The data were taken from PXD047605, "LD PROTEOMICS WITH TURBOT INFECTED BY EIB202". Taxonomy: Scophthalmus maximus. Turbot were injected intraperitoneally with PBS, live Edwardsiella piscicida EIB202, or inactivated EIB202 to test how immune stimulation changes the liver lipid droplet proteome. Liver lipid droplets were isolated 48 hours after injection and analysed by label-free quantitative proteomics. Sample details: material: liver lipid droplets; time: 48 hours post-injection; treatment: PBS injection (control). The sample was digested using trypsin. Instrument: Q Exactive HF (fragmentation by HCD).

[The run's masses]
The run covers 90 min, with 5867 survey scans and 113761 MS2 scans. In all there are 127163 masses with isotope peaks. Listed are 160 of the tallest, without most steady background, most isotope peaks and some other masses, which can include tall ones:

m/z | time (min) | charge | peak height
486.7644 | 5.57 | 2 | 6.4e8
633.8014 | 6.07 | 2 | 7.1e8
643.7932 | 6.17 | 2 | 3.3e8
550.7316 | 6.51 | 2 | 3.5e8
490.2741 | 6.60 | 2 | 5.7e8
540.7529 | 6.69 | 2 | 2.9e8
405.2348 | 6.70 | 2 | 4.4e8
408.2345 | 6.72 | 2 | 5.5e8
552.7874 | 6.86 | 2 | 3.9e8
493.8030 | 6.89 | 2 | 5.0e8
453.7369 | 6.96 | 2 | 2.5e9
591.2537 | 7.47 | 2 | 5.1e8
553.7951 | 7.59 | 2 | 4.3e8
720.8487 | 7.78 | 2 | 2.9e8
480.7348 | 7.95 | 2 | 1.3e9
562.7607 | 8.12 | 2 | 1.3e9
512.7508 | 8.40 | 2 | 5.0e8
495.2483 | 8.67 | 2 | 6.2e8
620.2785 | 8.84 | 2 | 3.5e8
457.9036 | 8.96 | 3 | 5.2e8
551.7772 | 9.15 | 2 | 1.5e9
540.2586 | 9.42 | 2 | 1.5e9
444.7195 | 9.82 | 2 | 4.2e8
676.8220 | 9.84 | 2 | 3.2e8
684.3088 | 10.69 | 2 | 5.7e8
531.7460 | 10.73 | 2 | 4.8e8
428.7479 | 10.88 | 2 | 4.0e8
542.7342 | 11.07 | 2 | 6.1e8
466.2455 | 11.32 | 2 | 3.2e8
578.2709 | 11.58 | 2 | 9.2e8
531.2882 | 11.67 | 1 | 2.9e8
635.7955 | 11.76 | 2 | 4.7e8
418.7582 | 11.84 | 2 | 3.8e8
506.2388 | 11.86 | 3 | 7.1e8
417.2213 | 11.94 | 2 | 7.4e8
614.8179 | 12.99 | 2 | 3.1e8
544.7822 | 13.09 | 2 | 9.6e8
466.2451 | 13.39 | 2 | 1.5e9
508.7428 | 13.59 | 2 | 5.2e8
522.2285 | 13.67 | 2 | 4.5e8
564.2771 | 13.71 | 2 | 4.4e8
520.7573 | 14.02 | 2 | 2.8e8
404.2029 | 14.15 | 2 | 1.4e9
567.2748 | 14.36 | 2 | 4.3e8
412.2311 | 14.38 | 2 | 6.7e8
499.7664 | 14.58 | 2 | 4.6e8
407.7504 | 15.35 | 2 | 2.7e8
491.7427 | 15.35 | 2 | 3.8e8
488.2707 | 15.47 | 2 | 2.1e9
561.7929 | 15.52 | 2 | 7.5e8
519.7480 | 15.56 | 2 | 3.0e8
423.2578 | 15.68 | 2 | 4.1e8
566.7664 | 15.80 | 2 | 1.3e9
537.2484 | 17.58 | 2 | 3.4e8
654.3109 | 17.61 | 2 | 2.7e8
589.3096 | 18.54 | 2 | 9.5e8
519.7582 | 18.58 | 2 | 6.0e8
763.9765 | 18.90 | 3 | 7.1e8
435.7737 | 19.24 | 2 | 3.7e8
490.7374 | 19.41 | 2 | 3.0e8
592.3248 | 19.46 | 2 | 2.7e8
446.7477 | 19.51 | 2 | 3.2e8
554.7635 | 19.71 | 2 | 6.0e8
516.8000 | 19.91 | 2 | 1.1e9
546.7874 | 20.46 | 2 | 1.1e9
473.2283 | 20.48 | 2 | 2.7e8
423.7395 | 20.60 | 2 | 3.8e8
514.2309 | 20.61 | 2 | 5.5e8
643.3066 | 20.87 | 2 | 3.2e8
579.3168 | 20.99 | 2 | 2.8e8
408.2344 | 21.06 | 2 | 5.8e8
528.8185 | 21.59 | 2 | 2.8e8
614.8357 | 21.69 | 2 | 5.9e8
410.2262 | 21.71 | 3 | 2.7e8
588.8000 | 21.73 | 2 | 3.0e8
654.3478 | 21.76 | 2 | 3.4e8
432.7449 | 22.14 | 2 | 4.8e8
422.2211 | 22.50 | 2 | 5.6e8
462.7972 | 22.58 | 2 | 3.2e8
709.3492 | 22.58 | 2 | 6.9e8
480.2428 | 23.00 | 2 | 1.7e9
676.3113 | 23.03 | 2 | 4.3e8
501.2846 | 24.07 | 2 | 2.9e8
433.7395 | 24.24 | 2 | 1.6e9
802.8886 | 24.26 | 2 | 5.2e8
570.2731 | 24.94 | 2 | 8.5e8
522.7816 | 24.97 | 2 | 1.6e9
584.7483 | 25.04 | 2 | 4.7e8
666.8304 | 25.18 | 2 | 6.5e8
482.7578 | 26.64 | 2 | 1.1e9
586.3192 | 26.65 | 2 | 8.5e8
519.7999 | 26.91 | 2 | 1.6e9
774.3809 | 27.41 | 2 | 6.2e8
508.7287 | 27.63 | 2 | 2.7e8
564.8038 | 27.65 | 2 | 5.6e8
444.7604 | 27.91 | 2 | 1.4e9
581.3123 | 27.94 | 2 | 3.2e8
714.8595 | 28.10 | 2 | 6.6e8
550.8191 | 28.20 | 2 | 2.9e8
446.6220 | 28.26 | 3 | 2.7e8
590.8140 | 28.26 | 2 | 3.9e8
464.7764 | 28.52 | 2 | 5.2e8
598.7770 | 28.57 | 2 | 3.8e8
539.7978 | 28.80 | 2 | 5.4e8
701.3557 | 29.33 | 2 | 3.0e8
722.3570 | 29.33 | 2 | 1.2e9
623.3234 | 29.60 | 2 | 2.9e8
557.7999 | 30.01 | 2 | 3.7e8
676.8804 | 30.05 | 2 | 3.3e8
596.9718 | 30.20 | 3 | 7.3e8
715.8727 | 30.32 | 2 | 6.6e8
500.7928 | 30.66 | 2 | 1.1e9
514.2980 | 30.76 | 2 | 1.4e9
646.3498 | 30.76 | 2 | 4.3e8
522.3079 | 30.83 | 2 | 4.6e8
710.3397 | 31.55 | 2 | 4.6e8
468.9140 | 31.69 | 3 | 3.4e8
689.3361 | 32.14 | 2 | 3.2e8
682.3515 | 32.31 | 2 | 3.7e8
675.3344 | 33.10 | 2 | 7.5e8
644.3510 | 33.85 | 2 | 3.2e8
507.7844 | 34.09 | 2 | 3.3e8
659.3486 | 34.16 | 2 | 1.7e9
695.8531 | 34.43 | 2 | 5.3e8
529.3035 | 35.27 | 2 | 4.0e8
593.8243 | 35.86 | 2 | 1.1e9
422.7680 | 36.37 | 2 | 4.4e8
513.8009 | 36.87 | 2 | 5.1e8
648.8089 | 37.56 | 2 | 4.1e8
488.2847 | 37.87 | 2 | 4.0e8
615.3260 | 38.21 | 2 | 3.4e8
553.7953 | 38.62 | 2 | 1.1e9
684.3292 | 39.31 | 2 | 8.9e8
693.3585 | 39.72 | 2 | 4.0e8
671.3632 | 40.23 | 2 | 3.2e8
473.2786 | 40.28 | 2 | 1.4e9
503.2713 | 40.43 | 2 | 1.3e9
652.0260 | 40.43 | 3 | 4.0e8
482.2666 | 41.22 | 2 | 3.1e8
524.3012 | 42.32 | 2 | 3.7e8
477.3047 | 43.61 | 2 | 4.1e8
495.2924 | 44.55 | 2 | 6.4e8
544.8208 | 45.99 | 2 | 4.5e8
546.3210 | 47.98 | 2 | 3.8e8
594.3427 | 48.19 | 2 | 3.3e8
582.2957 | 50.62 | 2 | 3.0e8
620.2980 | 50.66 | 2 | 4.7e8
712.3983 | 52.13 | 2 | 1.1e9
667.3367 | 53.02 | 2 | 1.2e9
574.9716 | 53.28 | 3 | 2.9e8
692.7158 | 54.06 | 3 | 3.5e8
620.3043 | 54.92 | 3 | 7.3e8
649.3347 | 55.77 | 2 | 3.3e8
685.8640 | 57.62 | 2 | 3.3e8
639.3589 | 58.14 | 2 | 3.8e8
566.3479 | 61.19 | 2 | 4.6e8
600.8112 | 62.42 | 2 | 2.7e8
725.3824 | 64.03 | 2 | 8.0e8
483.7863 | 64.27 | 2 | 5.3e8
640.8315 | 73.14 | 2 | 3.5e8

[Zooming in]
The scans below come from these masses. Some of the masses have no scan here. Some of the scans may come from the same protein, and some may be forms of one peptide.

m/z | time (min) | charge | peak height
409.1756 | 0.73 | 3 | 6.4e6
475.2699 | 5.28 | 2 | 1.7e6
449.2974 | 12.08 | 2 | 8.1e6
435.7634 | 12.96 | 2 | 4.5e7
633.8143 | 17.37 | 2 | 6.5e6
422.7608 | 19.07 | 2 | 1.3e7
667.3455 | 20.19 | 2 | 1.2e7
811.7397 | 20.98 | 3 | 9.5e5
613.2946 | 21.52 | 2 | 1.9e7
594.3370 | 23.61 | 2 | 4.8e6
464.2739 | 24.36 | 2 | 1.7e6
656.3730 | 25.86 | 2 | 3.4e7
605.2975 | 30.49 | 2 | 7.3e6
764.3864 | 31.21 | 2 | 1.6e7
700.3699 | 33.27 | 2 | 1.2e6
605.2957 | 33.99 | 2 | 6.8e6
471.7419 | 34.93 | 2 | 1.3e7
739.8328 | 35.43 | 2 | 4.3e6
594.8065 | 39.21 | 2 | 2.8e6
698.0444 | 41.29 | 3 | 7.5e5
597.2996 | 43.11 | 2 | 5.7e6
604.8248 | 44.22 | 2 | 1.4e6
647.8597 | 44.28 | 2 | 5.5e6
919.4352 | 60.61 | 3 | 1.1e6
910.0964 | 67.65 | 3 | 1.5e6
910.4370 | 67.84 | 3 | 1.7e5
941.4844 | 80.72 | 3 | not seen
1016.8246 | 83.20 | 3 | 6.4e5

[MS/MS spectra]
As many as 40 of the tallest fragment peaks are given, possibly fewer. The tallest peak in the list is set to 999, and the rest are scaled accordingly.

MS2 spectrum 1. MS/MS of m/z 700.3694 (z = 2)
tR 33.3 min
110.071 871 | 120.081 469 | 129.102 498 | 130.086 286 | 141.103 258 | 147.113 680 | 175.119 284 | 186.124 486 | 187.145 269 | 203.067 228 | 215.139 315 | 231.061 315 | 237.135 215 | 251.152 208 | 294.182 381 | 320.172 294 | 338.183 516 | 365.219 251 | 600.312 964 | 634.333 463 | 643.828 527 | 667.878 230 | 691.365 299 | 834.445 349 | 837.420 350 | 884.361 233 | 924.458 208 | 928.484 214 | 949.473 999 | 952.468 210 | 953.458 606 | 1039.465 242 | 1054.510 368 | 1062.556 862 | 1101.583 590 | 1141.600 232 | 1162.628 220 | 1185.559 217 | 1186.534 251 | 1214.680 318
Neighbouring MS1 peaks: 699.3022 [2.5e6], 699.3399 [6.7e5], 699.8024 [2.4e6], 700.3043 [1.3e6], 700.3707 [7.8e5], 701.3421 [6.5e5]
Fragment assignments: y1 (175.12); y5 (634.33); y7 (834.45); y8 (949.47); y9 (1062.56); y10++ (600.31); y11++ (643.83); b3 (338.18); b3-H2O (320.17); parent-H2O++ (691.37); DS internal (203.07); HL internal (251.15); Imm-H (110.07); Imm-F (120.08)
Possible identities:
1. ISHLDSLPNFTR (99%)
Source protein: Putative eukaryotic peptide chain release factor GTP-binding subunit ERF3A (SMAX5B_020387, A0A2U9CLA1)

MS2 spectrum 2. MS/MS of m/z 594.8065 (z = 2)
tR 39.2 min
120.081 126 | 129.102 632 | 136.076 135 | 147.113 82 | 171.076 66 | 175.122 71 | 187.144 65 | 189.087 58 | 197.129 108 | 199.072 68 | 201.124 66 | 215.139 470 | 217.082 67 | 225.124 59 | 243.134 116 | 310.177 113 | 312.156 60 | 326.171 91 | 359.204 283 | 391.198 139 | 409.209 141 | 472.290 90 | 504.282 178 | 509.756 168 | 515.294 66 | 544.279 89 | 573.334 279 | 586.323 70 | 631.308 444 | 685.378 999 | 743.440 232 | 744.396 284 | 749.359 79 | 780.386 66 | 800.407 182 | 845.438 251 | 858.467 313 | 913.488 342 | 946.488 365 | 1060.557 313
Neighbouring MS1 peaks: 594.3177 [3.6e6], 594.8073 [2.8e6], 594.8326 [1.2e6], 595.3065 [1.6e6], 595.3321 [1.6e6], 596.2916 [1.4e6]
Fragment assignments: y1 (147.11); y2 (310.18); y4 (544.28); y5 (631.31); y6 (744.40); y7 (845.44); y8 (946.49); b2 (243.13); y1-H2O (129.10); b2-H2O (225.12); b3-H2O (326.17); a2 (215.14); Imm-F (120.08); Imm-Y (136.08)
Possible identities:
1. ELTTISSFYK (90%)
Source protein: Coiled-coil-helix-coiled-coil-helix domain containing 6b (LOC118309699, A0A8D3CCD8)

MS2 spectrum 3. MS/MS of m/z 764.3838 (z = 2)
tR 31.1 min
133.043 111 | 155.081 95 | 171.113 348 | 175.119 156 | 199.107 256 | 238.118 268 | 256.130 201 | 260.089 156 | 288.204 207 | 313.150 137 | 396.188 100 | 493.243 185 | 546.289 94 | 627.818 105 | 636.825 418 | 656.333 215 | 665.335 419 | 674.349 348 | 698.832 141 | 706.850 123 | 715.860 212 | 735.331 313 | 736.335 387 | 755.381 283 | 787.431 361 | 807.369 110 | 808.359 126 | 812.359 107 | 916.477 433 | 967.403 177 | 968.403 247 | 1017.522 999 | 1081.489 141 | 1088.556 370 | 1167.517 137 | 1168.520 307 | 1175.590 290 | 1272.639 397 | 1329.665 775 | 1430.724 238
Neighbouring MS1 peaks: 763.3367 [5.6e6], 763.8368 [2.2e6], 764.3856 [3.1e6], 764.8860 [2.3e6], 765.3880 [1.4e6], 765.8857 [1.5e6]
Fragment assignments: y1 (175.12); y2 (288.20); y4 (546.29); y5 (674.35); y6 (787.43); y7 (916.48); y8 (1017.52); y9 (1088.56); y10 (1175.59); y11 (1272.64); y11++ (636.83); y12 (1329.67); y12++ (665.34); y13 (1430.72); y13++ (715.86); b2 (199.11); b3 (256.13); y5-H2O (656.33); y11-H2O++ (627.82); y13-H2O++ (706.85); b3-H2O (238.12); b6-H2O (493.24); a2 (171.11); parent-H2O++ (755.38); GP internal (155.08); GPSA internal (313.15)
Possible identities:
1. PTGPSATEIQEELR (99%)
Source protein: Coiled-coil-helix-coiled-coil-helix domain containing 6b (LOC118309699, A0A8D3CCD8)

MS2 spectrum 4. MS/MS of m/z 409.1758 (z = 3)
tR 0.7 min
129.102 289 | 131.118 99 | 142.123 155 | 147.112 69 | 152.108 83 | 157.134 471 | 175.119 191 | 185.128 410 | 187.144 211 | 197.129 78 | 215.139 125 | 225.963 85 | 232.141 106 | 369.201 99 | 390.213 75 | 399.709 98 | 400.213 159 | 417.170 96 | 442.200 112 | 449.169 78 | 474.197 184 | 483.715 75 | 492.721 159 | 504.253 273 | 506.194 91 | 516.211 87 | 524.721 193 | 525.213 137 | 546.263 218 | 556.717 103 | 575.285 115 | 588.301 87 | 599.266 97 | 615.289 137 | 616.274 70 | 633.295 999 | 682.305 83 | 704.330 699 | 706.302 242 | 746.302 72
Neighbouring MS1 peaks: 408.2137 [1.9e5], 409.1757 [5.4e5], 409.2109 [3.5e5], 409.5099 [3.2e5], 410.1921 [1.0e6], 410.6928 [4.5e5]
Fragment assignments: none
Possible identities: unknown

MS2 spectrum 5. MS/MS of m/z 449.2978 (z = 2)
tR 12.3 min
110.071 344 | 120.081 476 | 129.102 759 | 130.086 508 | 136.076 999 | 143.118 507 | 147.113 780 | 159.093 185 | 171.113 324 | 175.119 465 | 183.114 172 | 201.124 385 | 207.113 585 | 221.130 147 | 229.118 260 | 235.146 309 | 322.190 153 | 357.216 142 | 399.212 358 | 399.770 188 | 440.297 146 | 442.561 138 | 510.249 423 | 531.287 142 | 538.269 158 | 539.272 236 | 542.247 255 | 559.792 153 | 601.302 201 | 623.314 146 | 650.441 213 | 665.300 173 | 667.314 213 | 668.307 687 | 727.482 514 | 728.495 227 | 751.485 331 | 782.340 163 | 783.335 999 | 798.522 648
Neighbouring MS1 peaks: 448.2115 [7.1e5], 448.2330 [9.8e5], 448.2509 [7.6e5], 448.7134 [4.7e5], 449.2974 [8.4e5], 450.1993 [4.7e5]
Fragment assignments: y1 (147.11); y6 (727.48); y7 (798.52); y7++ (399.77); b2 (171.11); b4 (440.30); b6 (650.44); b7 (751.49); y1-H2O (129.10); y1-NH3 (130.09); a2 (143.12)
Possible identities:
1. VALRPLTK (98%)
Source protein: 60S ribosomal protein L32 (rpl32, A0A2U9BZR5)

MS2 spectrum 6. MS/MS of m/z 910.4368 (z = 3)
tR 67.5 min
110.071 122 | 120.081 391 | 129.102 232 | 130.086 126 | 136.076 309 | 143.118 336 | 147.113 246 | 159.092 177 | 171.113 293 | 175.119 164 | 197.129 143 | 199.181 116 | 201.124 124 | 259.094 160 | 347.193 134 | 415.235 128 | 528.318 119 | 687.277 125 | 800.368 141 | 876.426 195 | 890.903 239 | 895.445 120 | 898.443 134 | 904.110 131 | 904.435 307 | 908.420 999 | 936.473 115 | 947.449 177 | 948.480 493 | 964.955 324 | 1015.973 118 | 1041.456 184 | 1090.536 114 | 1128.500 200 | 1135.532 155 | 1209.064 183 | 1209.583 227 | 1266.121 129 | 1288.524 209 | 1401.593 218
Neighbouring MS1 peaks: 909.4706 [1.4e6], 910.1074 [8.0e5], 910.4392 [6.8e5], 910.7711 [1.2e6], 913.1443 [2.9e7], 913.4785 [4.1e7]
Fragment assignments: y1 (175.12); y9 (1041.46); y10 (1128.50); y11 (1288.52); y12 (1401.59); y16++ (908.42); y17++ (964.96); b2 (171.11); b6 (687.28); b7 (800.37); b8-H2O (895.45); a2 (143.12); parent-NH3+++ (904.44); EE internal (259.09); LPGF internal (415.24); PGFIL internal (528.32); Imm-H (110.07); Imm-F (120.08)
Possible identities:
1. GIEEEEILPGFILC[+57.0215]SPDNVC[+57.0215]HSGR as its M+1 isotope (90%)
Source protein: Putative eukaryotic peptide chain release factor GTP-binding subunit ERF3A (SMAX5B_020387, A0A2U9CLA1)

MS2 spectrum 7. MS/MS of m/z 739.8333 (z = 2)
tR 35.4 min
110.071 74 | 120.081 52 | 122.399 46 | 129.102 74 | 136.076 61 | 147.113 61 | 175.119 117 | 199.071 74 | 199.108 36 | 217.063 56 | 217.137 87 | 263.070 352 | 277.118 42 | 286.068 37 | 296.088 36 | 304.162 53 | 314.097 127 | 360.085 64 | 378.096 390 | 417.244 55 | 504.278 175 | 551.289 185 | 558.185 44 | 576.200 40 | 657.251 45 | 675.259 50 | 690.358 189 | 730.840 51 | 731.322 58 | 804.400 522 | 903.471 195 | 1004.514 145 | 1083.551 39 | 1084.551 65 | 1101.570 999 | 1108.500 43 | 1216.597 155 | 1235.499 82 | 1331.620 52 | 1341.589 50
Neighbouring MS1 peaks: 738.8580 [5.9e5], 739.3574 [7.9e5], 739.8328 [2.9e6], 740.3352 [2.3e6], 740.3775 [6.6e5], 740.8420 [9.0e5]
Fragment assignments: y1 (175.12); y2 (304.16); y3 (417.24); y4 (504.28); y5 (690.36); y6 (804.40); y7 (903.47); y8 (1004.51); y9 (1101.57); y9++ (551.29); y10 (1216.60); y11 (1331.62); b2 (263.07); b3 (378.10); b5 (576.20); y9-H2O (1083.55); y9-NH3 (1084.55); b2-CH4SO (199.07); b3-CH4SO (314.10); b3-H2O (360.09); b5-H2O (558.19); b6-H2O (657.25); parent-NH3++ (731.32); PT internal (199.11)
Possible identities:
1. M[+15.9949]DDPTVNWSLER (99%)
Source protein: Putative eukaryotic peptide chain release factor GTP-binding subunit ERF3A (SMAX5B_020387, A0A2U9CLA1)

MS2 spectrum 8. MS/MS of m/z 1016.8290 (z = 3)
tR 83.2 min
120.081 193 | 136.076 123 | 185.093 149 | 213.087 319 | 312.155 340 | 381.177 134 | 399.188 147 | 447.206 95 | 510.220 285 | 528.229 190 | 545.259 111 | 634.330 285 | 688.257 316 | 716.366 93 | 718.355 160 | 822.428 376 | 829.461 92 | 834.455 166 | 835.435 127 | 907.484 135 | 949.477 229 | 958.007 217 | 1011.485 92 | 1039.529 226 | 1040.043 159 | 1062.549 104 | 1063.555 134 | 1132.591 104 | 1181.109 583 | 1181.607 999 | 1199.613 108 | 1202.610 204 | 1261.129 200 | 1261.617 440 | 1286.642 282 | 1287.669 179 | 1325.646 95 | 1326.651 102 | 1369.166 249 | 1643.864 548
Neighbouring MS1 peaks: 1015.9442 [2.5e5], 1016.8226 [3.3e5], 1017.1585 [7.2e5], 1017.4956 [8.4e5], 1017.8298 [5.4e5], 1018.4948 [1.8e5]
Compared with scan 1, the neutral mass is about 1648.74 Da heavier. The peaks in common include that scan's y5, y7, y8 and y9.
Fragment assignments: y5 (634.33); y7 (834.46); y8 (949.48); y9 (1062.55); y10 (1199.61); y11 (1286.64); y14 (1643.86); y14++ (822.43); y16++ (907.48); y17++ (958.01); y18++ (1039.53); y19++ (1132.59); y20++ (1181.11); y21++ (1261.13); y22++ (1325.65); y23++ (1369.17); b2 (213.09); b3 (312.16); b4 (399.19); b5 (528.23); b6 (688.26); y10-H2O (1181.61); b4-H2O (381.18); b5-H2O (510.22); a2 (185.09); PWY internal (447.21); PWYTGL internal (718.36); Imm-F (120.08); Imm-Y (136.08); y9 iso1 (1063.56)
Possible identities:
1. DPVSEC[+57.0215]PWYTGLPFISHLDSLPNFTR (99%)
Source protein: Putative eukaryotic peptide chain release factor GTP-binding subunit ERF3A (SMAX5B_020387, A0A2U9CLA1)

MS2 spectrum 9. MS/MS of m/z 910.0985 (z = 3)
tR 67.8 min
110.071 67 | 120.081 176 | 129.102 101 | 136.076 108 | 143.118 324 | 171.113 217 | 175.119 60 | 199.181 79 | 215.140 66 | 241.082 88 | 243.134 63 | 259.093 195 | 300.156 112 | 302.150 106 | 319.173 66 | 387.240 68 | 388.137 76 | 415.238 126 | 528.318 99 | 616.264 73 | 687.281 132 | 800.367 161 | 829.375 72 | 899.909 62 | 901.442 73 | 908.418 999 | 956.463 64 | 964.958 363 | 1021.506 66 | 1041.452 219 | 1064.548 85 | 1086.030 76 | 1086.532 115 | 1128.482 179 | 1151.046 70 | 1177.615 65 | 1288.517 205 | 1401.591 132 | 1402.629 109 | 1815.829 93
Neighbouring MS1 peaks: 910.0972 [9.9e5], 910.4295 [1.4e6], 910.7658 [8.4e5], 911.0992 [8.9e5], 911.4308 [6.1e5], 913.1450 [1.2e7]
Fragment assignments: y1 (175.12); y3 (319.17); y5 (616.26); y7 (829.38); y9 (1041.45); y10 (1128.48); y11 (1288.52); y12 (1401.59); y16 (1815.83); y16++ (908.42); y17++ (964.96); y18++ (1021.51); y19++ (1086.03); b2 (171.11); b3 (300.16); b6 (687.28); b7 (800.37); y3-NH3 (302.15); y16-NH3++ (899.91); a2 (143.12); IE-CO internal (215.14); EE-H2O internal (241.08); IE internal (243.13); EE internal (259.09); EEE internal (388.14); PGFIL internal (528.32); Imm-H (110.07); Imm-F (120.08); y19++ iso1 (1086.53)
Possible identities:
1. GIEEEEILPGFILC[+57.0215]SPDNVC[+57.0215]HSGR (99%)
Source protein: Putative eukaryotic peptide chain release factor GTP-binding subunit ERF3A (SMAX5B_020387, A0A2U9CLA1)

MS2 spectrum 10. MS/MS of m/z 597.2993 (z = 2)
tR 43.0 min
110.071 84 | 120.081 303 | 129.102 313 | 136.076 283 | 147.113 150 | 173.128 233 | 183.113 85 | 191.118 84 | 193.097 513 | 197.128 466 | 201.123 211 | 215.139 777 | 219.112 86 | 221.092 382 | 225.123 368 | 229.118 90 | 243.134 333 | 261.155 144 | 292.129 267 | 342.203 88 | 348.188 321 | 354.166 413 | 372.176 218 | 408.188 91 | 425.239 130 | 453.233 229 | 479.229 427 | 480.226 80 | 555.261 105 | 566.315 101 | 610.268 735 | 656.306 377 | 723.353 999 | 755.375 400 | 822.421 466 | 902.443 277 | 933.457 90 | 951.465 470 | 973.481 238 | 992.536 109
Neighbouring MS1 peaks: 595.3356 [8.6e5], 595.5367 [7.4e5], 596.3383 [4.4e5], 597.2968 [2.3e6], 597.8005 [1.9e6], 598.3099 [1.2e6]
Fragment assignments: y1 (147.11); y2 (261.16); y3 (348.19); y4 (479.23); y5 (610.27); y6 (723.35); y7 (822.42); y8 (951.47); b2 (243.13); b3 (372.18); y1-H2O (129.10); b2-H2O (225.12); b3-H2O (354.17); b4-H2O (453.23); b5-H2O (566.32); a2 (215.14); EV-CO internal (201.12); EV internal (229.12); LEV internal (342.20)
Possible identities:
1. ELEVLMMSNK (99%)
Source protein: 60S ribosomal protein L32 (rpl32, A0A2U9BZR5)

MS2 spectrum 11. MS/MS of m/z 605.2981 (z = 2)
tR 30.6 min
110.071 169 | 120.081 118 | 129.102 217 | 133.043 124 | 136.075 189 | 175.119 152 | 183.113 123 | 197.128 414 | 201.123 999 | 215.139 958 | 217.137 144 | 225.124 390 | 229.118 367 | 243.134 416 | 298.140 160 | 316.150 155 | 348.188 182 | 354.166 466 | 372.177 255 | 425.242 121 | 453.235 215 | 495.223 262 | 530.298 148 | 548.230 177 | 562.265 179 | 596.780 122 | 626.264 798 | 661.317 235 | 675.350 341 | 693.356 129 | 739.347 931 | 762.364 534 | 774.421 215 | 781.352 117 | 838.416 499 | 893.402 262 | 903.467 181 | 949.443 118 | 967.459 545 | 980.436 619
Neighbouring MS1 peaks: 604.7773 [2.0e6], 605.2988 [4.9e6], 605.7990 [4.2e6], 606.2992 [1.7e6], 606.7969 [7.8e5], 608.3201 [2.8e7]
Against scan 10, the neutral mass is about 16.00 Da heavier. The peaks in common include that scan's b2, b3 and y3. Moved by the same mass: scan 10's y4 to 495.22, y5 to 626.26, y6 to 739.35, y7 to 838.42, y8 to 967.46.
Fragment assignments: y3 (348.19); y4 (495.22); y5 (626.26); y6 (739.35); y7 (838.42); y8 (967.46); b2 (243.13); b3 (372.18); b8 (949.44); y1-H2O (129.10); y5-CH4SO (562.27); y6-CH4SO (675.35); y7-CH4SO (774.42); y8-CH4SO (903.47); b2-H2O (225.12); b3-H2O (354.17); b4-H2O (453.24); a2 (215.14); parent-NH3++ (596.78); EV-CO internal (201.12); EV internal (229.12)
Possible identities:
1. ELEVLMM[+15.9949]SNK (98%)
Source protein: 60S ribosomal protein L32 (rpl32, A0A2U9BZR5)

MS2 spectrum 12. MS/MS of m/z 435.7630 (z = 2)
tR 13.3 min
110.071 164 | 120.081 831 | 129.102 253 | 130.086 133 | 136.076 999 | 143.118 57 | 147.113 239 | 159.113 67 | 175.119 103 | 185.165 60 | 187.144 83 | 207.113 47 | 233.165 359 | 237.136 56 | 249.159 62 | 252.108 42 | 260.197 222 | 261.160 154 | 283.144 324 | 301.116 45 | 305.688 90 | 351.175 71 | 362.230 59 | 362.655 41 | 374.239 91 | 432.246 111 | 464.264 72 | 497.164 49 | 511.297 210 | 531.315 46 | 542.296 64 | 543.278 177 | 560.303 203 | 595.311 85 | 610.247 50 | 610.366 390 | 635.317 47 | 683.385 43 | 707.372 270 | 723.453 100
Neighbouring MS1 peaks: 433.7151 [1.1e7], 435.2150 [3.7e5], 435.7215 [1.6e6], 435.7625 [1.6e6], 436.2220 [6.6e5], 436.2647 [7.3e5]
Fragment assignments: y1 (147.11); y2 (260.20); y3 (374.24); y4 (511.30); y5 (610.37); y5++ (305.69); y6 (723.45); y6++ (362.23); b2 (261.16); y1-H2O (129.10); y1-NH3 (130.09); a2 (233.17); VH internal (237.14); HN internal (252.11); VHN internal (351.18); LVHN internal (464.26); Imm-H (110.07); Imm-F (120.08)
Possible identities:
1. FLVHNIK (99%)
Source protein: 60S ribosomal protein L32 (rpl32, A0A2U9BZR5)

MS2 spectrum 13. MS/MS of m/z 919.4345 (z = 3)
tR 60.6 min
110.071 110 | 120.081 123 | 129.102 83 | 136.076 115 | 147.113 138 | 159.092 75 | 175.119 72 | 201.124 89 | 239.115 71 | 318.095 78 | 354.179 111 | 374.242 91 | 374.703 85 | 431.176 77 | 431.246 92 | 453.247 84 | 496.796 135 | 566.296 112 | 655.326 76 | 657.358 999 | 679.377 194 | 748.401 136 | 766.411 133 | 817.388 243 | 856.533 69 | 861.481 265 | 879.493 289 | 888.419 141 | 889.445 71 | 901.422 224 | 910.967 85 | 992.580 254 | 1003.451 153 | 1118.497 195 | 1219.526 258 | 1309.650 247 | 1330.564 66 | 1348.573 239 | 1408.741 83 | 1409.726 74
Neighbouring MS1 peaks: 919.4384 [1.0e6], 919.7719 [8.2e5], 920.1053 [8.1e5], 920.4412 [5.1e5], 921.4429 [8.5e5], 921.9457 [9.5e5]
Fragment assignments: y1 (147.11); y3 (374.24); y6 (657.36); y7 (817.39); y8 (888.42); y9 (1003.45); y10 (1118.50); y11 (1219.53); y12 (1348.57); b2 (239.12); b5 (566.30); b6 (679.38); b7 (766.41); b8 (879.49); b9 (992.58); b9++ (496.80); b12 (1309.65); b12++ (655.33); b13 (1408.74); y1-H2O (129.10); y12-H2O (1330.56); b7-H2O (748.40); b7-H2O++ (374.70); b8-H2O (861.48); b8-H2O++ (431.25); TV internal (201.12); SDD internal (318.10); LSDD internal (431.18); Imm-H (110.07)
Possible identities:
1. HTVEVLSLLSDDVETDDAC[+57.0215]PGENLK (99%)
Source protein: Putative eukaryotic peptide chain release factor GTP-binding subunit ERF3A (SMAX5B_020387, A0A2U9CLA1)

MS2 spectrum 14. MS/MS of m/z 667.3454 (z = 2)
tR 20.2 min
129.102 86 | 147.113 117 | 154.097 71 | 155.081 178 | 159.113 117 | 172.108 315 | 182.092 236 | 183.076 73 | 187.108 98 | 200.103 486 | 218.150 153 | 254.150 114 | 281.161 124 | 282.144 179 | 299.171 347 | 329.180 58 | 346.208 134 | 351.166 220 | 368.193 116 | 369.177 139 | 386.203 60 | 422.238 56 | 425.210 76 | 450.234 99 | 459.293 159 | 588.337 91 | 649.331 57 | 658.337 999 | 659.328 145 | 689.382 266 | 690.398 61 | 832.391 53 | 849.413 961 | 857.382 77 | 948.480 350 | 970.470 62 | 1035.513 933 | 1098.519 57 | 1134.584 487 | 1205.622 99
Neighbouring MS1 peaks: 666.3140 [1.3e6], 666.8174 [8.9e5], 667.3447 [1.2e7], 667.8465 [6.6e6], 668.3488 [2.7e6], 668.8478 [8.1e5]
Fragment assignments: y1 (147.11); y2 (218.15); y3 (346.21); y4 (459.29); y5 (588.34); y6 (689.38); y7 (849.41); y7++ (425.21); y8 (948.48); y9 (1035.51); y10 (1134.58); y11 (1205.62); b2 (200.10); b3 (299.17); b4 (386.20); y1-H2O (129.10); y3-NH3 (329.18); y7-NH3 (832.39); b2-H2O (182.09); b2-NH3 (183.08); b3-H2O (281.16); b3-NH3 (282.14); b4-H2O (368.19); b4-NH3 (369.18); b8-H2O (857.38); b9-H2O (970.47); b10-H2O (1098.52); a2 (172.11); parent-H2O++ (658.34); VS-CO internal (159.11); VS internal (187.11)
Possible identities:
1. QAVSVC[+57.0215]TELQAK (99%)
Source protein: Coiled-coil-helix-coiled-coil-helix domain containing 6b (LOC118309699, A0A8D3CCD8)

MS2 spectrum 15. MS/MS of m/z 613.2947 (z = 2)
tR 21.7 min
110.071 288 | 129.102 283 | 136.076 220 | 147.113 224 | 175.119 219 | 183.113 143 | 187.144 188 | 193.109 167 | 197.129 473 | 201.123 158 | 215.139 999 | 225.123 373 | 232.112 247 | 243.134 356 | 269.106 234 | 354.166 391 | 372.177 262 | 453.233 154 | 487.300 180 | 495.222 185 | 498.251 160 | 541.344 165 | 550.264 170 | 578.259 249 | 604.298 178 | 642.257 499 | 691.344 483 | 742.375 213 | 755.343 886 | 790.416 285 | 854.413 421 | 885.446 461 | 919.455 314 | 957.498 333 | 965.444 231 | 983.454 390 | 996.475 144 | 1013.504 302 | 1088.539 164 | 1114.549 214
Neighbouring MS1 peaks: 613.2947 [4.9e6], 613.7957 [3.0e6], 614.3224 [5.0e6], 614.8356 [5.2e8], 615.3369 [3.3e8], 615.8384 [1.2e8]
Relative to scan 11, the neutral mass is about 15.99 Da heavier. Shared peaks include scan 11's b2, b3 and y4. Shifted by that mass: that scan's y5 to 642.26, y6 to 755.34, y7 to 854.41, y8 to 983.45.
Fragment assignments: y1 (147.11); y4 (495.22); y5 (642.26); y6 (755.34); y7 (854.41); y8 (983.45); b2 (243.13); b3 (372.18); y1-H2O (129.10); y5-CH4SO (578.26); y6-CH4SO (691.34); y7-CH4SO (790.42); y8-CH4SO (919.46); b2-H2O (225.12); b3-H2O (354.17); b4-H2O (453.23); a2 (215.14)
Possible identities:
1. ELEVLM[+15.9949]M[+15.9949]SNK (99%)
Source protein: 60S ribosomal protein L32 (rpl32, A0A2U9BZR5)

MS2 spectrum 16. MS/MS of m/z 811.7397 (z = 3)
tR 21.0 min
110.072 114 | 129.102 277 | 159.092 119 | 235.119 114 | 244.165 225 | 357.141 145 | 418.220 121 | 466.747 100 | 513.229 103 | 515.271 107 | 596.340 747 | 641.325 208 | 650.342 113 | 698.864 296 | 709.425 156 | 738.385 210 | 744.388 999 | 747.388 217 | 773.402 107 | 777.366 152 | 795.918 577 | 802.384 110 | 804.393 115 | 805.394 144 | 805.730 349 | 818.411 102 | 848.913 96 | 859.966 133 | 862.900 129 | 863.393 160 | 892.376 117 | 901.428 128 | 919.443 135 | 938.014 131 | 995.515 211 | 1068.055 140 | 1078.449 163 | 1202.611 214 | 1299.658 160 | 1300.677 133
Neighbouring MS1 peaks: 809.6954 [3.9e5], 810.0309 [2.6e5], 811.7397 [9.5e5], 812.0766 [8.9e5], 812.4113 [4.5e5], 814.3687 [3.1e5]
Fragment assignments: y2 (244.17); y6 (596.34); y7 (709.43); y12 (1202.61); y13 (1299.66); y13++ (650.34); y14++ (698.86); y15++ (747.39); y16++ (795.92); y17++ (859.97); y19++ (938.01); y20++ (995.52); y23+++ (744.39); y24+++ (773.40); b4 (357.14); b18++ (862.90); b19++ (919.44); y1-H2O (129.10); y13-H2O++ (641.33); y15-H2O++ (738.39); parent-H2O+++ (805.73); PGSDGV internal (513.23); Imm-H (110.07)
Possible identities:
1. DSPGSDGVKPPPPPSDGHIPPASPK (99%)
Source protein: Coiled-coil-helix-coiled-coil-helix domain containing 6b (LOC118309699, A0A8D3CCD8)

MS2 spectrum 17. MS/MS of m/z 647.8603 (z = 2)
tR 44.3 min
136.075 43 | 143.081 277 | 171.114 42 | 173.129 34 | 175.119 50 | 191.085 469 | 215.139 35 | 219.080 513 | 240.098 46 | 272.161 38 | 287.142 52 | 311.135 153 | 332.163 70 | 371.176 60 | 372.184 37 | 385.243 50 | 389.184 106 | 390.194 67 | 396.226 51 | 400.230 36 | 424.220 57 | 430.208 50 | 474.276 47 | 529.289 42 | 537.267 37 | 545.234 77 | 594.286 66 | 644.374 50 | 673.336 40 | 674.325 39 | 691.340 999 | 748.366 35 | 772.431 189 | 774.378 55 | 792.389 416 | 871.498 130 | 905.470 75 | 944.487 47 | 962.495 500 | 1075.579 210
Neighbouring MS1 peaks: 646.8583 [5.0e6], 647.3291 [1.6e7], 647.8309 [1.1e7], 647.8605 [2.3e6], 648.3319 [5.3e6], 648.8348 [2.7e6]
Fragment assignments: y1 (175.12); y5 (644.37); y6 (772.43); y7 (871.50); b2 (240.10); b3 (311.14); b4 (424.22); a4 (396.23)
Possible identities:
1. [-17.0265]-QQALVQEQLVR (90%)
Source protein: Coiled-coil-helix-coiled-coil-helix domain containing 6b (LOC118309699, A0A8D3CCD8)

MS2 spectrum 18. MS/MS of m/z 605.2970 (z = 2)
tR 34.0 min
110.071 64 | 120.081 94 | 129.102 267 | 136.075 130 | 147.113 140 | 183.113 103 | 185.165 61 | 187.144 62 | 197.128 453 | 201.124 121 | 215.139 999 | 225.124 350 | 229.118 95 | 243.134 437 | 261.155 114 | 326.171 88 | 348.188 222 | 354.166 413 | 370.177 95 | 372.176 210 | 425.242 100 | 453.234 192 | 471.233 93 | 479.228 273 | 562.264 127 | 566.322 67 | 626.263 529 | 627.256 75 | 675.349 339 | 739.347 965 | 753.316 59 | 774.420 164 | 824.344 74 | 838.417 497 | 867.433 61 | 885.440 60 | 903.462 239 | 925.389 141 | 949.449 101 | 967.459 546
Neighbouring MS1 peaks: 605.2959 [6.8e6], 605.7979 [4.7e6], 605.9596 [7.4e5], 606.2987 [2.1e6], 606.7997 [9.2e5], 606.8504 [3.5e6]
Same precursor as scan 11, but 3 min later. A modification may sit on another residue here, which would move the fragments between the two sites. Shared peaks include scan 11's b2, b3, y3, y5, y6, y7 and y8.
Fragment assignments: y1 (147.11); y2 (261.16); y3 (348.19); y4 (479.23); y5 (626.26); y6 (739.35); y6++ (370.18); y7 (838.42); y8 (967.46); b2 (243.13); b3 (372.18); y1-H2O (129.10); y5-CH4SO (562.26); y6-CH4SO (675.35); y7-CH4SO (774.42); y8-CH4SO (903.46); b2-H2O (225.12); b3-H2O (354.17); b4-H2O (453.23); b5-H2O (566.32); b8-CH4SO (885.44); a2 (215.14); EV-CO internal (201.12); EV internal (229.12)
Possible identities:
1. ELEVLM[+15.9949]MSNK (98%)
Source protein: 60S ribosomal protein L32 (rpl32, A0A2U9BZR5)

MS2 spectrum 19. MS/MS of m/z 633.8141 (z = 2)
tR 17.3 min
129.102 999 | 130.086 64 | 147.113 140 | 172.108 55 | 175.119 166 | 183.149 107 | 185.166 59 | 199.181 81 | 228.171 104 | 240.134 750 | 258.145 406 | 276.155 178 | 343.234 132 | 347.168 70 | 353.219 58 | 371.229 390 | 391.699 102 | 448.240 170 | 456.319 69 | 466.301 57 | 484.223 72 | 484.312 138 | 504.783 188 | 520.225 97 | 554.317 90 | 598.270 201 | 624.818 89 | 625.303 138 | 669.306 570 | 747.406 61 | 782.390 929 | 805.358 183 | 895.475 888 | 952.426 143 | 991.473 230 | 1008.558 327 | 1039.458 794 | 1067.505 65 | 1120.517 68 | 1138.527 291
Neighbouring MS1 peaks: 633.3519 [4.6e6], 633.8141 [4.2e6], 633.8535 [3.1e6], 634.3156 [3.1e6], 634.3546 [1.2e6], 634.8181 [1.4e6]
Fragment assignments: y1 (147.11); y2 (276.16); y4 (520.23); y7 (805.36); y8 (952.43); y9 (1039.46); y10 (1138.53); b2 (228.17); b7 (747.41); b9 (991.47); b10 (1120.52); y1-H2O (129.10); y1-NH3 (130.09); y2-H2O (258.15); parent-NH3++ (625.30)
Possible identities:
1. KVSFGLDEDEK (99%)
Source protein: Coiled-coil-helix-coiled-coil-helix domain containing 6b (LOC118309699, A0A8D3CCD8)
Probably co-isolated: GTVIIIANHGDR (2+, m/z 633.35): y1 (175.12); y3 (347.17); b4 (371.23); b5 (484.31); y5 (598.27); y6 (669.31); y7 (782.39); y8 (895.48); y9 (1008.56)

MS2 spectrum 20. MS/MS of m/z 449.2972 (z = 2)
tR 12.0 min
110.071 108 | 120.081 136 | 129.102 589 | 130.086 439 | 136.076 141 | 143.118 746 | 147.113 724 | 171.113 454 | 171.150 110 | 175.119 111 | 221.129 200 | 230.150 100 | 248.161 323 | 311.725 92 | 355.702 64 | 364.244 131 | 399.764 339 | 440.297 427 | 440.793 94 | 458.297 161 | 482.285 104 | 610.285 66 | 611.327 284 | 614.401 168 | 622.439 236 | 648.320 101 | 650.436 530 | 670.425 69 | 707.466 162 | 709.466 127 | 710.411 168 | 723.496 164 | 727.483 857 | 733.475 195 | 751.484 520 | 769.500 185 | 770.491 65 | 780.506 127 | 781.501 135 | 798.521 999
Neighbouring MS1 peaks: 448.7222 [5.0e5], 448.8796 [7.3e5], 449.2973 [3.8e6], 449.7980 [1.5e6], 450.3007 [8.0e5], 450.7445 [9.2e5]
Same precursor as scan 5 and at about the same time. The peaks in common include that scan's b2, b4, b6, b7, y1, y6, y7 and y7++.
Fragment assignments: y1 (147.11); y2 (248.16); y4 (458.30); y5 (614.40); y6 (727.48); y6++ (364.24); y7 (798.52); y7++ (399.76); b2 (171.11); b4 (440.30); b6 (650.44); b7 (751.48); y1-H2O (129.10); y1-NH3 (130.09); y2-H2O (230.15); y6-H2O (709.47); y7-H2O (780.51); y7-NH3 (781.50); b7-H2O (733.48); a2 (143.12); a6 (622.44)
Possible identities:
1. VALRPLTK (99%)
Source protein: 60S ribosomal protein L32 (rpl32, A0A2U9BZR5)

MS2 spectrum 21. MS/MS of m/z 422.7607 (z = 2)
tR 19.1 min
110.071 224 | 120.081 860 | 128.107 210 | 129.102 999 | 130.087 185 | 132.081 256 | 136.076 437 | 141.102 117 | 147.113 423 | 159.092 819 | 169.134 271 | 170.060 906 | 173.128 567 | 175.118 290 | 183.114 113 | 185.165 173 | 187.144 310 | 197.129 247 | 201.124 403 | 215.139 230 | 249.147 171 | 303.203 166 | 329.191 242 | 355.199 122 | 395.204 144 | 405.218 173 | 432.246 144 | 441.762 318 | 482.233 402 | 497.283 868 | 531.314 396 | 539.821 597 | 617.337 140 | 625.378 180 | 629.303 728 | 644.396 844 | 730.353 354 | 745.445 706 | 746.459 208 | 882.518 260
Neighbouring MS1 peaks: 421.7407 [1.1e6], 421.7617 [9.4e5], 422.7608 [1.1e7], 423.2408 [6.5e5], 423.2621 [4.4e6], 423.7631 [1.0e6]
Fragment assignments: y1 (147.11); y3 (303.20); y4 (432.25); y5 (531.31); y6 (644.40); y7 (745.45); b2 (201.12); y1-H2O (129.10); y1-NH3 (130.09); b2-H2O (183.11); a2 (173.13)
Possible identities:
1. VTLVEGVK (99%)
Source protein: Coiled-coil-helix-coiled-coil-helix domain containing 6b (LOC118309699, A0A8D3CCD8)
Probably co-isolated: WPVTGVKPAPGR (3+, m/z 422.24): y1 (175.12); y3 (329.19); y5 (497.28); y6 (625.38); y9 (882.52)

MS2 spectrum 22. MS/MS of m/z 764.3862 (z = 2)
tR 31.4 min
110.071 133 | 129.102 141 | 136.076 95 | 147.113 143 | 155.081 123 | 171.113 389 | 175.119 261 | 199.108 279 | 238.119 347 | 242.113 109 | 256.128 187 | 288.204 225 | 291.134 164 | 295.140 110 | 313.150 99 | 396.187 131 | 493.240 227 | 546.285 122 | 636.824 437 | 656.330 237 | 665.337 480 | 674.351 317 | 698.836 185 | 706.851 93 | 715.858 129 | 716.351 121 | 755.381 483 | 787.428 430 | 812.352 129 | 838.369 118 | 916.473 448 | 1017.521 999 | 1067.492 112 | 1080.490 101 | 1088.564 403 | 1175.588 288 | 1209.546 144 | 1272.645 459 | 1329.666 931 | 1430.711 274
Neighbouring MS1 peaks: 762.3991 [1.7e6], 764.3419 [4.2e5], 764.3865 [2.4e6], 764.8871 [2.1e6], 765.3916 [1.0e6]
Same precursor as scan 3 and at about the same time. Recurring here: scan 3's y9, y10, y11, y11++, y12, y12++, y13 and y13++.
Fragment assignments: y1 (175.12); y2 (288.20); y4 (546.29); y5 (674.35); y6 (787.43); y7 (916.47); y8 (1017.52); y9 (1088.56); y10 (1175.59); y11 (1272.65); y11++ (636.82); y12 (1329.67); y12++ (665.34); y13 (1430.71); y13++ (715.86); b2 (199.11); b3 (256.13); y5-H2O (656.33); y13-H2O++ (706.85); b3-H2O (238.12); b6-H2O (493.24); a2 (171.11); parent-H2O++ (755.38); GP internal (155.08); GPS internal (242.11); GPSA internal (313.15)
Possible identities:
1. PTGPSATEIQEELR (99%)
Source protein: Coiled-coil-helix-coiled-coil-helix domain containing 6b (LOC118309699, A0A8D3CCD8)

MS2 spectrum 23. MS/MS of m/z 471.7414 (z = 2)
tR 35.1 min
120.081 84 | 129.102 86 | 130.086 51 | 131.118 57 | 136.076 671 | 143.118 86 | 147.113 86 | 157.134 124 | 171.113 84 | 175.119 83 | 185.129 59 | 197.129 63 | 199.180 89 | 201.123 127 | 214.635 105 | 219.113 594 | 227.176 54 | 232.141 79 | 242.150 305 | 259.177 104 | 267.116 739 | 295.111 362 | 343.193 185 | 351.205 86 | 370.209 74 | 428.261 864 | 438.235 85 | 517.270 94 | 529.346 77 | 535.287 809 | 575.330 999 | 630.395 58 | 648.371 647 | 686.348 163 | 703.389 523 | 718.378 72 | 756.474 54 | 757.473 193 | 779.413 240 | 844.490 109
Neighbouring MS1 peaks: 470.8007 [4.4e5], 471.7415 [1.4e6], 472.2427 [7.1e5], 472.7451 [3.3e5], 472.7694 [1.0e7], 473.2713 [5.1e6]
Fragment assignments: y1 (147.11); y3 (351.21); y4 (438.24); y5 (535.29); y6 (648.37); y7 (779.41); b2 (295.11); y1-H2O (129.10); y1-NH3 (130.09); a2 (267.12); Imm-F (120.08); Imm-Y (136.08)
Possible identities:
1. YMLPSGFK (99%)
Source protein: 60S ribosomal protein L32 (rpl32, A0A2U9BZR5)

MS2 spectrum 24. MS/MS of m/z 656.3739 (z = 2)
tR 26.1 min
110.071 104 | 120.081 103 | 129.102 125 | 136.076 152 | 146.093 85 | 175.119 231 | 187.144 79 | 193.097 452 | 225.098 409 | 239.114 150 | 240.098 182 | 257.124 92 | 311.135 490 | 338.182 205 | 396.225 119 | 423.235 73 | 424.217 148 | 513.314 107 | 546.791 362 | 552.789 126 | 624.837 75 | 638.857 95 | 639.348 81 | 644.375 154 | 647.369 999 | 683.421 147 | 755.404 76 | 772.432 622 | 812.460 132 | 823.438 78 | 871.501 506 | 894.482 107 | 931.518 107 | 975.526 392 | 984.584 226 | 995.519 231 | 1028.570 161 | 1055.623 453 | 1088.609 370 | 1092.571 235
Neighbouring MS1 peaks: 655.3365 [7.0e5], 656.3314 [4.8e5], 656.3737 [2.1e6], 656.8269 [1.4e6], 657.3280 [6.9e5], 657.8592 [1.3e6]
Compared with scan 17, the neutral mass is about 17.03 Da heavier. Recurring here: that scan's y1, y5, y6 and y7. Shifted by that mass: that scan's b2 to 257.12.
Fragment assignments: y1 (175.12); y5 (644.38); y6 (772.43); y7 (871.50); y8 (984.58); y9 (1055.62); b2 (257.12); y6-NH3 (755.40); b2-H2O (239.11); b2-NH3 (240.10); b3-NH3 (311.14); b4-H2O (423.24); b4-NH3 (424.22); parent-H2O++ (647.37)
Possible identities:
1. QQALVQEQLVR (99%)
Source protein: Coiled-coil-helix-coiled-coil-helix domain containing 6b (LOC118309699, A0A8D3CCD8)

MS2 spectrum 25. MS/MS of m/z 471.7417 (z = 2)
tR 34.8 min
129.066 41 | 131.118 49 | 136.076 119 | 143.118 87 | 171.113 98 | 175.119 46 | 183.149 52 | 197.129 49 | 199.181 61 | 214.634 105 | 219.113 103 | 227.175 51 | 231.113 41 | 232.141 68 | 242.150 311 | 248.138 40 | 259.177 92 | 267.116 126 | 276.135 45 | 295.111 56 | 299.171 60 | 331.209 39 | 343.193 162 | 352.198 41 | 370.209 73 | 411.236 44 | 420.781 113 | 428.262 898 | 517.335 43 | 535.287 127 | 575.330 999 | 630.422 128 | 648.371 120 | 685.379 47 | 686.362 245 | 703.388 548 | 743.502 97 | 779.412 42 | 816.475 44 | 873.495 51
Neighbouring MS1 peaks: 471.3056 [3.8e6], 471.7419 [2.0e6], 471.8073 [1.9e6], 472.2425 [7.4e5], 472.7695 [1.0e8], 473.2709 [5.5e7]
The same precursor as scan 23 and at about the same time. Shared peaks include that scan's b2, y5, y6 and y7.
Fragment assignments: y5 (535.29); y6 (648.37); y7 (779.41); b2 (295.11); a2 (267.12); Imm-Y (136.08)
Possible identities:
1. YMLPSGFK (90%)
Source protein: 60S ribosomal protein L32 (rpl32, A0A2U9BZR5)

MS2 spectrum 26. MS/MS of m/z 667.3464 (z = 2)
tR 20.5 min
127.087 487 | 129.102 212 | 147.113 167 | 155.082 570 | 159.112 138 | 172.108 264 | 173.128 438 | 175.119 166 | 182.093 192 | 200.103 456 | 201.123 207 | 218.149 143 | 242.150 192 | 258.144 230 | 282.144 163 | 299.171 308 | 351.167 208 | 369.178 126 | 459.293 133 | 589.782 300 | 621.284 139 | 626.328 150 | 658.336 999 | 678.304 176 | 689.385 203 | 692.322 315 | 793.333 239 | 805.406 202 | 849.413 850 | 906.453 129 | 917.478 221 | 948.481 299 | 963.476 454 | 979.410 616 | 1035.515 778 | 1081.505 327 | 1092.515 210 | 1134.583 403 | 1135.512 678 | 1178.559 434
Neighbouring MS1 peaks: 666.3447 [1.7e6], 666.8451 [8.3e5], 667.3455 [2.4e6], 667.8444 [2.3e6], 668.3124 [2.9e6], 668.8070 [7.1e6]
Same precursor as scan 14 and at about the same time. The peaks in common include scan 14's y1, y2, y4, y6, y7, y8, y9 and y10.
Fragment assignments: y1 (147.11); y2 (218.15); y4 (459.29); y6 (689.39); y7 (849.41); y8 (948.48); y9 (1035.52); y10 (1134.58); b2 (200.10); b3 (299.17); y1-H2O (129.10); y2-NH3 (201.12); b2-H2O (182.09); b3-NH3 (282.14); b4-NH3 (369.18); a2 (172.11); parent-H2O++ (658.34); LQ internal (242.15); AVS internal (258.14)
Possible identities:
1. QAVSVC[+57.0215]TELQAK (99%)
Source protein: Coiled-coil-helix-coiled-coil-helix domain containing 6b (LOC118309699, A0A8D3CCD8)

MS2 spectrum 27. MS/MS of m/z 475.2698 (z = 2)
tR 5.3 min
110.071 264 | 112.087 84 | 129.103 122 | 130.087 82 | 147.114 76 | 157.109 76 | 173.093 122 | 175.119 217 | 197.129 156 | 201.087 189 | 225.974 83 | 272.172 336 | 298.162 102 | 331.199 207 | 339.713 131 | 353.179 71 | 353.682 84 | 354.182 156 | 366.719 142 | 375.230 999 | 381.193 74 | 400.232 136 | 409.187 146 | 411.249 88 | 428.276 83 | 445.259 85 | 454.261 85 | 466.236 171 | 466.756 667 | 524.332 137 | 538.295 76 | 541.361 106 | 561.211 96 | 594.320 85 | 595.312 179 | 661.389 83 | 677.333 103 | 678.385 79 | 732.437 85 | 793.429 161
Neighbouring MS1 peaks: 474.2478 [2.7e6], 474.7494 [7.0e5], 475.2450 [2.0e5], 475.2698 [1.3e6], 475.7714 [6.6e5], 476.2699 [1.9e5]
Fragment assignments: y1 (175.12); y2 (272.17); y3 (428.28); y4 (541.36); y5++ (339.71); y6++ (375.23); b2 (201.09); b4 (409.19); y1-H2O (157.11); y3-NH3 (411.25); y4-NH3 (524.33); y5-NH3 (661.39); y5-NH3++ (331.20); y6-NH3 (732.44); y6-NH3++ (366.72); a2 (173.09); parent-NH3++ (466.76); Imm-H (110.07); Imm-R-NH3 (112.09)
Possible identities:
1. AEAHIRPR (99%)
Source protein: Coiled-coil-helix-coiled-coil-helix domain containing 6b (LOC118309699, A0A8D3CCD8)

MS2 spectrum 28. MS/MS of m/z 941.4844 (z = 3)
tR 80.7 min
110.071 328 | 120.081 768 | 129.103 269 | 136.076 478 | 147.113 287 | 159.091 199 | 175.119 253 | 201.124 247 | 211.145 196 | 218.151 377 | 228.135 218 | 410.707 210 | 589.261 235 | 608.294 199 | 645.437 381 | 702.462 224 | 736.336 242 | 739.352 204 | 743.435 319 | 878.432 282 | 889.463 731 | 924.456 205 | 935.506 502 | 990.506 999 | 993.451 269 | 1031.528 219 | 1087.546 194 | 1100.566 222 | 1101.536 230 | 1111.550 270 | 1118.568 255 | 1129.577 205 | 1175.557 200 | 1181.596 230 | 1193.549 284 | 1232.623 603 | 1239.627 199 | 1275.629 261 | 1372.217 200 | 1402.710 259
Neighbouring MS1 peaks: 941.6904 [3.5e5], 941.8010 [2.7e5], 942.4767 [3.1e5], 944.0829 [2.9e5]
Fragment assignments: none
Possible identities: unknown

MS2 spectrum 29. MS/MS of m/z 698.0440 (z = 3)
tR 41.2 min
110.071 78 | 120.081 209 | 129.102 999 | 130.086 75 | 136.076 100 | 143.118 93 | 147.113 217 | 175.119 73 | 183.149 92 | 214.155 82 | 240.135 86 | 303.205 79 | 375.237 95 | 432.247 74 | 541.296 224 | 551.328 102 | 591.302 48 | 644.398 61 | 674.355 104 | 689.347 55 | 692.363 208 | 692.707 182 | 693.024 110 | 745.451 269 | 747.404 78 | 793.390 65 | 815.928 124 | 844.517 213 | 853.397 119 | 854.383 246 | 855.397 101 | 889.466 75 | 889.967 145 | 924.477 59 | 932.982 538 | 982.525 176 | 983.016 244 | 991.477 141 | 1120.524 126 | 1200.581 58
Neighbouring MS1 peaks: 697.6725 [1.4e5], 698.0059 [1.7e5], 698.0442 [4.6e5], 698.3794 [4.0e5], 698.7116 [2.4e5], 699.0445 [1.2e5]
Relative to scan 19, this peptide measures about 825.50 Da heavier. Shared peaks include that scan's b7, b9, b10 and y1.
Fragment assignments: y1 (147.11); y3 (303.21); y4 (432.25); y6 (644.40); y7 (745.45); y8 (844.52); y10++ (551.33); y15++ (815.93); y16++ (889.47); y17++ (932.98); y18++ (982.53); b7 (747.40); b9 (991.48); b10 (1120.52); b12++ (674.36); y1-H2O (129.10); y1-NH3 (130.09); y17-NH3++ (924.48); parent-NH3+++ (692.36); Imm-F (120.08); y16++ iso1 (889.97)
Possible identities:
1. KVSFGLDEDEKVTLVEGVK (99%)
Source protein: Coiled-coil-helix-coiled-coil-helix domain containing 6b (LOC118309699, A0A8D3CCD8)

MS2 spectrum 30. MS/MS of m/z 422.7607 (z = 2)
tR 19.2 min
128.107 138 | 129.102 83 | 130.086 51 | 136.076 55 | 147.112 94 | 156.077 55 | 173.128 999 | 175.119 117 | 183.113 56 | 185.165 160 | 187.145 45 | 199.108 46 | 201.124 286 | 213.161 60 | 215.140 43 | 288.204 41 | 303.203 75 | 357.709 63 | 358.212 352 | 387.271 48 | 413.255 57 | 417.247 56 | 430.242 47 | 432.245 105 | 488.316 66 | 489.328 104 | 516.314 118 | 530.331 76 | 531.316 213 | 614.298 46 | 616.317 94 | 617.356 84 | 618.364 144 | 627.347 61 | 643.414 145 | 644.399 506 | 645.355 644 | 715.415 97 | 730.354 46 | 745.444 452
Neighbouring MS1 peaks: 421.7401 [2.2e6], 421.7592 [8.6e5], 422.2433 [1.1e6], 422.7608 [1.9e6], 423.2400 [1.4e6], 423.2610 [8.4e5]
The same precursor as scan 21 and at about the same time. Recurring here: scan 21's b2, y1, y3, y4, y5, y6 and y7.
Fragment assignments: y1 (147.11); y3 (303.20); y4 (432.25); y5 (531.32); y6 (644.40); y7 (745.44); b2 (201.12); y1-H2O (129.10); y1-NH3 (130.09); b2-H2O (183.11); a2 (173.13); LV-CO internal (185.17); TL-CO internal (187.15); LV internal (213.16); TL internal (215.14)
Possible identities:
1. VTLVEGVK (99%)
Source protein: Coiled-coil-helix-coiled-coil-helix domain containing 6b (LOC118309699, A0A8D3CCD8)

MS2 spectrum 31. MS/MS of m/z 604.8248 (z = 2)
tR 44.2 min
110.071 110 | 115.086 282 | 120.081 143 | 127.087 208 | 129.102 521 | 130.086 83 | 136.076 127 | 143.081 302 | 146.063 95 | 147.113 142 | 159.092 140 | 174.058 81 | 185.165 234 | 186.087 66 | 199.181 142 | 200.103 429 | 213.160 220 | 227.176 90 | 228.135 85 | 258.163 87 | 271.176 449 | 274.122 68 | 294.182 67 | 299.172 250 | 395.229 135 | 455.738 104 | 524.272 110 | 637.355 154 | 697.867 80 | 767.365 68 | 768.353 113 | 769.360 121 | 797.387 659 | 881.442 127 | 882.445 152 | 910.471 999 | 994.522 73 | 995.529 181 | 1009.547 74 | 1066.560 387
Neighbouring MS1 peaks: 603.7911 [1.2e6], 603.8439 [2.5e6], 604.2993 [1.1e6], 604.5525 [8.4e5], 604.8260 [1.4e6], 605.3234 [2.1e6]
Fragment assignments: y1 (147.11); y2 (294.18); y3 (395.23); y4 (524.27); y5 (637.36); y6 (797.39); y7 (910.47); y7++ (455.74); y8 (1009.55); y9 (1066.56); b2 (143.08); b3 (200.10); b4 (299.17); y1-H2O (129.10); y1-NH3 (130.09); a2 (115.09); a4 (271.18); VI-CO internal (185.17); VI internal (213.16); AGV internal (228.14); IC[+57.0215] internal (274.12); Imm-F (120.08)
Possible identities:
1. AAGVIC[+57.0215]LETFK (90%)
Source protein: Putative eukaryotic peptide chain release factor GTP-binding subunit ERF3A (SMAX5B_020387, A0A2U9CLA1)

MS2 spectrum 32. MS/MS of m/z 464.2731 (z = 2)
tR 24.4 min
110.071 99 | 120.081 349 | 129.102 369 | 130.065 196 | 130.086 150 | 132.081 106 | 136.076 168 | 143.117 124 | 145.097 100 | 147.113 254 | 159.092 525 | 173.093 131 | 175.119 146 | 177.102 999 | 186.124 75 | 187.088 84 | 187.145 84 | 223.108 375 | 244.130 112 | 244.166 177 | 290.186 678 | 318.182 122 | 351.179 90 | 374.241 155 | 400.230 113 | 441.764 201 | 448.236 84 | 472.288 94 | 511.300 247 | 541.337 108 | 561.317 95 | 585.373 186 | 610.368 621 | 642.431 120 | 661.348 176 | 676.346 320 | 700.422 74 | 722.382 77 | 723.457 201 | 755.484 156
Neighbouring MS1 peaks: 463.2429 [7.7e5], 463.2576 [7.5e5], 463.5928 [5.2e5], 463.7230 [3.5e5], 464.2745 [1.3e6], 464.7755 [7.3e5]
Against scan 12, this peptide measures about 57.02 Da heavier. Shared peaks include that scan's y1, y3, y4, y5 and y6. Shifted by that mass: scan 12's b2 to 318.18.
Fragment assignments: y1 (147.11); y3 (374.24); y4 (511.30); y5 (610.37); y6 (723.46); b2 (318.18); y1-H2O (129.10); y1-NH3 (130.09); a1 (177.10); a2 (290.19); VHN internal (351.18); Imm-H (110.07); Imm-F (120.08)
Possible identities:
1. [+57.0215]-FLVHNIK (85%)
Source protein: 60S ribosomal protein L32 (rpl32, A0A2U9BZR5)

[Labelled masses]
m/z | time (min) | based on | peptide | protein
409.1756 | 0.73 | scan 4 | unassigned | -
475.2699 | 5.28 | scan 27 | AEAHIRPR | Coiled-coil-helix-coiled-coil-helix domain containing 6b (A0A8D3CCD8)
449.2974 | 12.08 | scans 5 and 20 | VALRPLTK | rpl32
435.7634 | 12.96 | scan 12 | FLVHNIK | rpl32
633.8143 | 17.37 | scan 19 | KVSFGLDEDEK | Coiled-coil-helix-coiled-coil-helix domain containing 6b (A0A8D3CCD8)
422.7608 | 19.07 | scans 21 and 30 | VTLVEGVK | Coiled-coil-helix-coiled-coil-helix domain containing 6b (A0A8D3CCD8)
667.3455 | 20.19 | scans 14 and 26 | QAVSVC[+57.0215]TELQAK | Coiled-coil-helix-coiled-coil-helix domain containing 6b (A0A8D3CCD8)
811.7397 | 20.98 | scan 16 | DSPGSDGVKPPPPPSDGHIPPASPK | Coiled-coil-helix-coiled-coil-helix domain containing 6b (A0A8D3CCD8)
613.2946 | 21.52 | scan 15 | ELEVLM[+15.9949]M[+15.9949]SNK | rpl32
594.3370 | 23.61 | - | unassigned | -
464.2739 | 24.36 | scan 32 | [+57.0215]-FLVHNIK | rpl32
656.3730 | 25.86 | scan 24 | QQALVQEQLVR | Coiled-coil-helix-coiled-coil-helix domain containing 6b (A0A8D3CCD8)
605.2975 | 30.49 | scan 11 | ELEVLMM[+15.9949]SNK | rpl32
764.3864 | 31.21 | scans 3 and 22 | PTGPSATEIQEELR | Coiled-coil-helix-coiled-coil-helix domain containing 6b (A0A8D3CCD8)
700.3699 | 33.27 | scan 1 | ISHLDSLPNFTR | Putative eukaryotic peptide chain release factor GTP-binding subunit ERF3A (A0A2U9CLA1)
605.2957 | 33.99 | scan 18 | ELEVLM[+15.9949]MSNK | rpl32
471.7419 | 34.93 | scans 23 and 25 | YMLPSGFK | rpl32
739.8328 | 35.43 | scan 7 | M[+15.9949]DDPTVNWSLER | Putative eukaryotic peptide chain release factor GTP-binding subunit ERF3A (A0A2U9CLA1)
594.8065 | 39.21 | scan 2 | ELTTISSFYK | Coiled-coil-helix-coiled-coil-helix domain containing 6b (A0A8D3CCD8)
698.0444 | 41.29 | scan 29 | KVSFGLDEDEKVTLVEGVK | Coiled-coil-helix-coiled-coil-helix domain containing 6b (A0A8D3CCD8)
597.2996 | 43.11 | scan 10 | ELEVLMMSNK | rpl32
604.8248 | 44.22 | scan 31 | AAGVIC[+57.0215]LETFK | Putative eukaryotic peptide chain release factor GTP-binding subunit ERF3A (A0A2U9CLA1)
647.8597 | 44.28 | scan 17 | [-17.0265]-QQALVQEQLVR | Coiled-coil-helix-coiled-coil-helix domain containing 6b (A0A8D3CCD8)
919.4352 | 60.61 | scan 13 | HTVEVLSLLSDDVETDDAC[+57.0215]PGENLK | Putative eukaryotic peptide chain release factor GTP-binding subunit ERF3A (A0A2U9CLA1)
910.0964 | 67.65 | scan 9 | GIEEEEILPGFILC[+57.0215]SPDNVC[+57.0215]HSGR | Putative eukaryotic peptide chain release factor GTP-binding subunit ERF3A (A0A2U9CLA1)
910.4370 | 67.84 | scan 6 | GIEEEEILPGFILC[+57.0215]SPDNVC[+57.0215]HSGR as its M+1 isotope | Putative eukaryotic peptide chain release factor GTP-binding subunit ERF3A (A0A2U9CLA1)
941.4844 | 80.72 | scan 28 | unassigned | -
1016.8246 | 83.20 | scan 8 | DPVSEC[+57.0215]PWYTGLPFISHLDSLPNFTR | Putative eukaryotic peptide chain release factor GTP-binding subunit ERF3A (A0A2U9CLA1)

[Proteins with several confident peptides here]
- Scans 1, 6, 7, 8, 9, 13 and 31: 6 peptides of Putative eukaryotic peptide chain release factor GTP-binding subunit ERF3A (SMAX5B_020387, A0A2U9CLA1). These scans cover residues 314-325, 363-388, 431-455, 460-483 and 551-561 of its 591 residues.
- Scans 2, 3, 14, 16, 17, 19, 21, 22, 24, 26, 27, 29 and 30: 9 peptides of Coiled-coil-helix-coiled-coil-helix domain containing 6b (LOC118309699, A0A8D3CCD8). These scans cover residues 10-28, 39-77, 83-93, 141-150 and 178-197 of its 242 residues.
- Scans 5, 10, 11, 12, 15, 18, 20, 23, 25 and 32: 4 peptides of 60S ribosomal protein L32 (rpl32, A0A2U9BZR5). These scans cover residues 2-9, 68-75 and 77-93 of its 135 residues.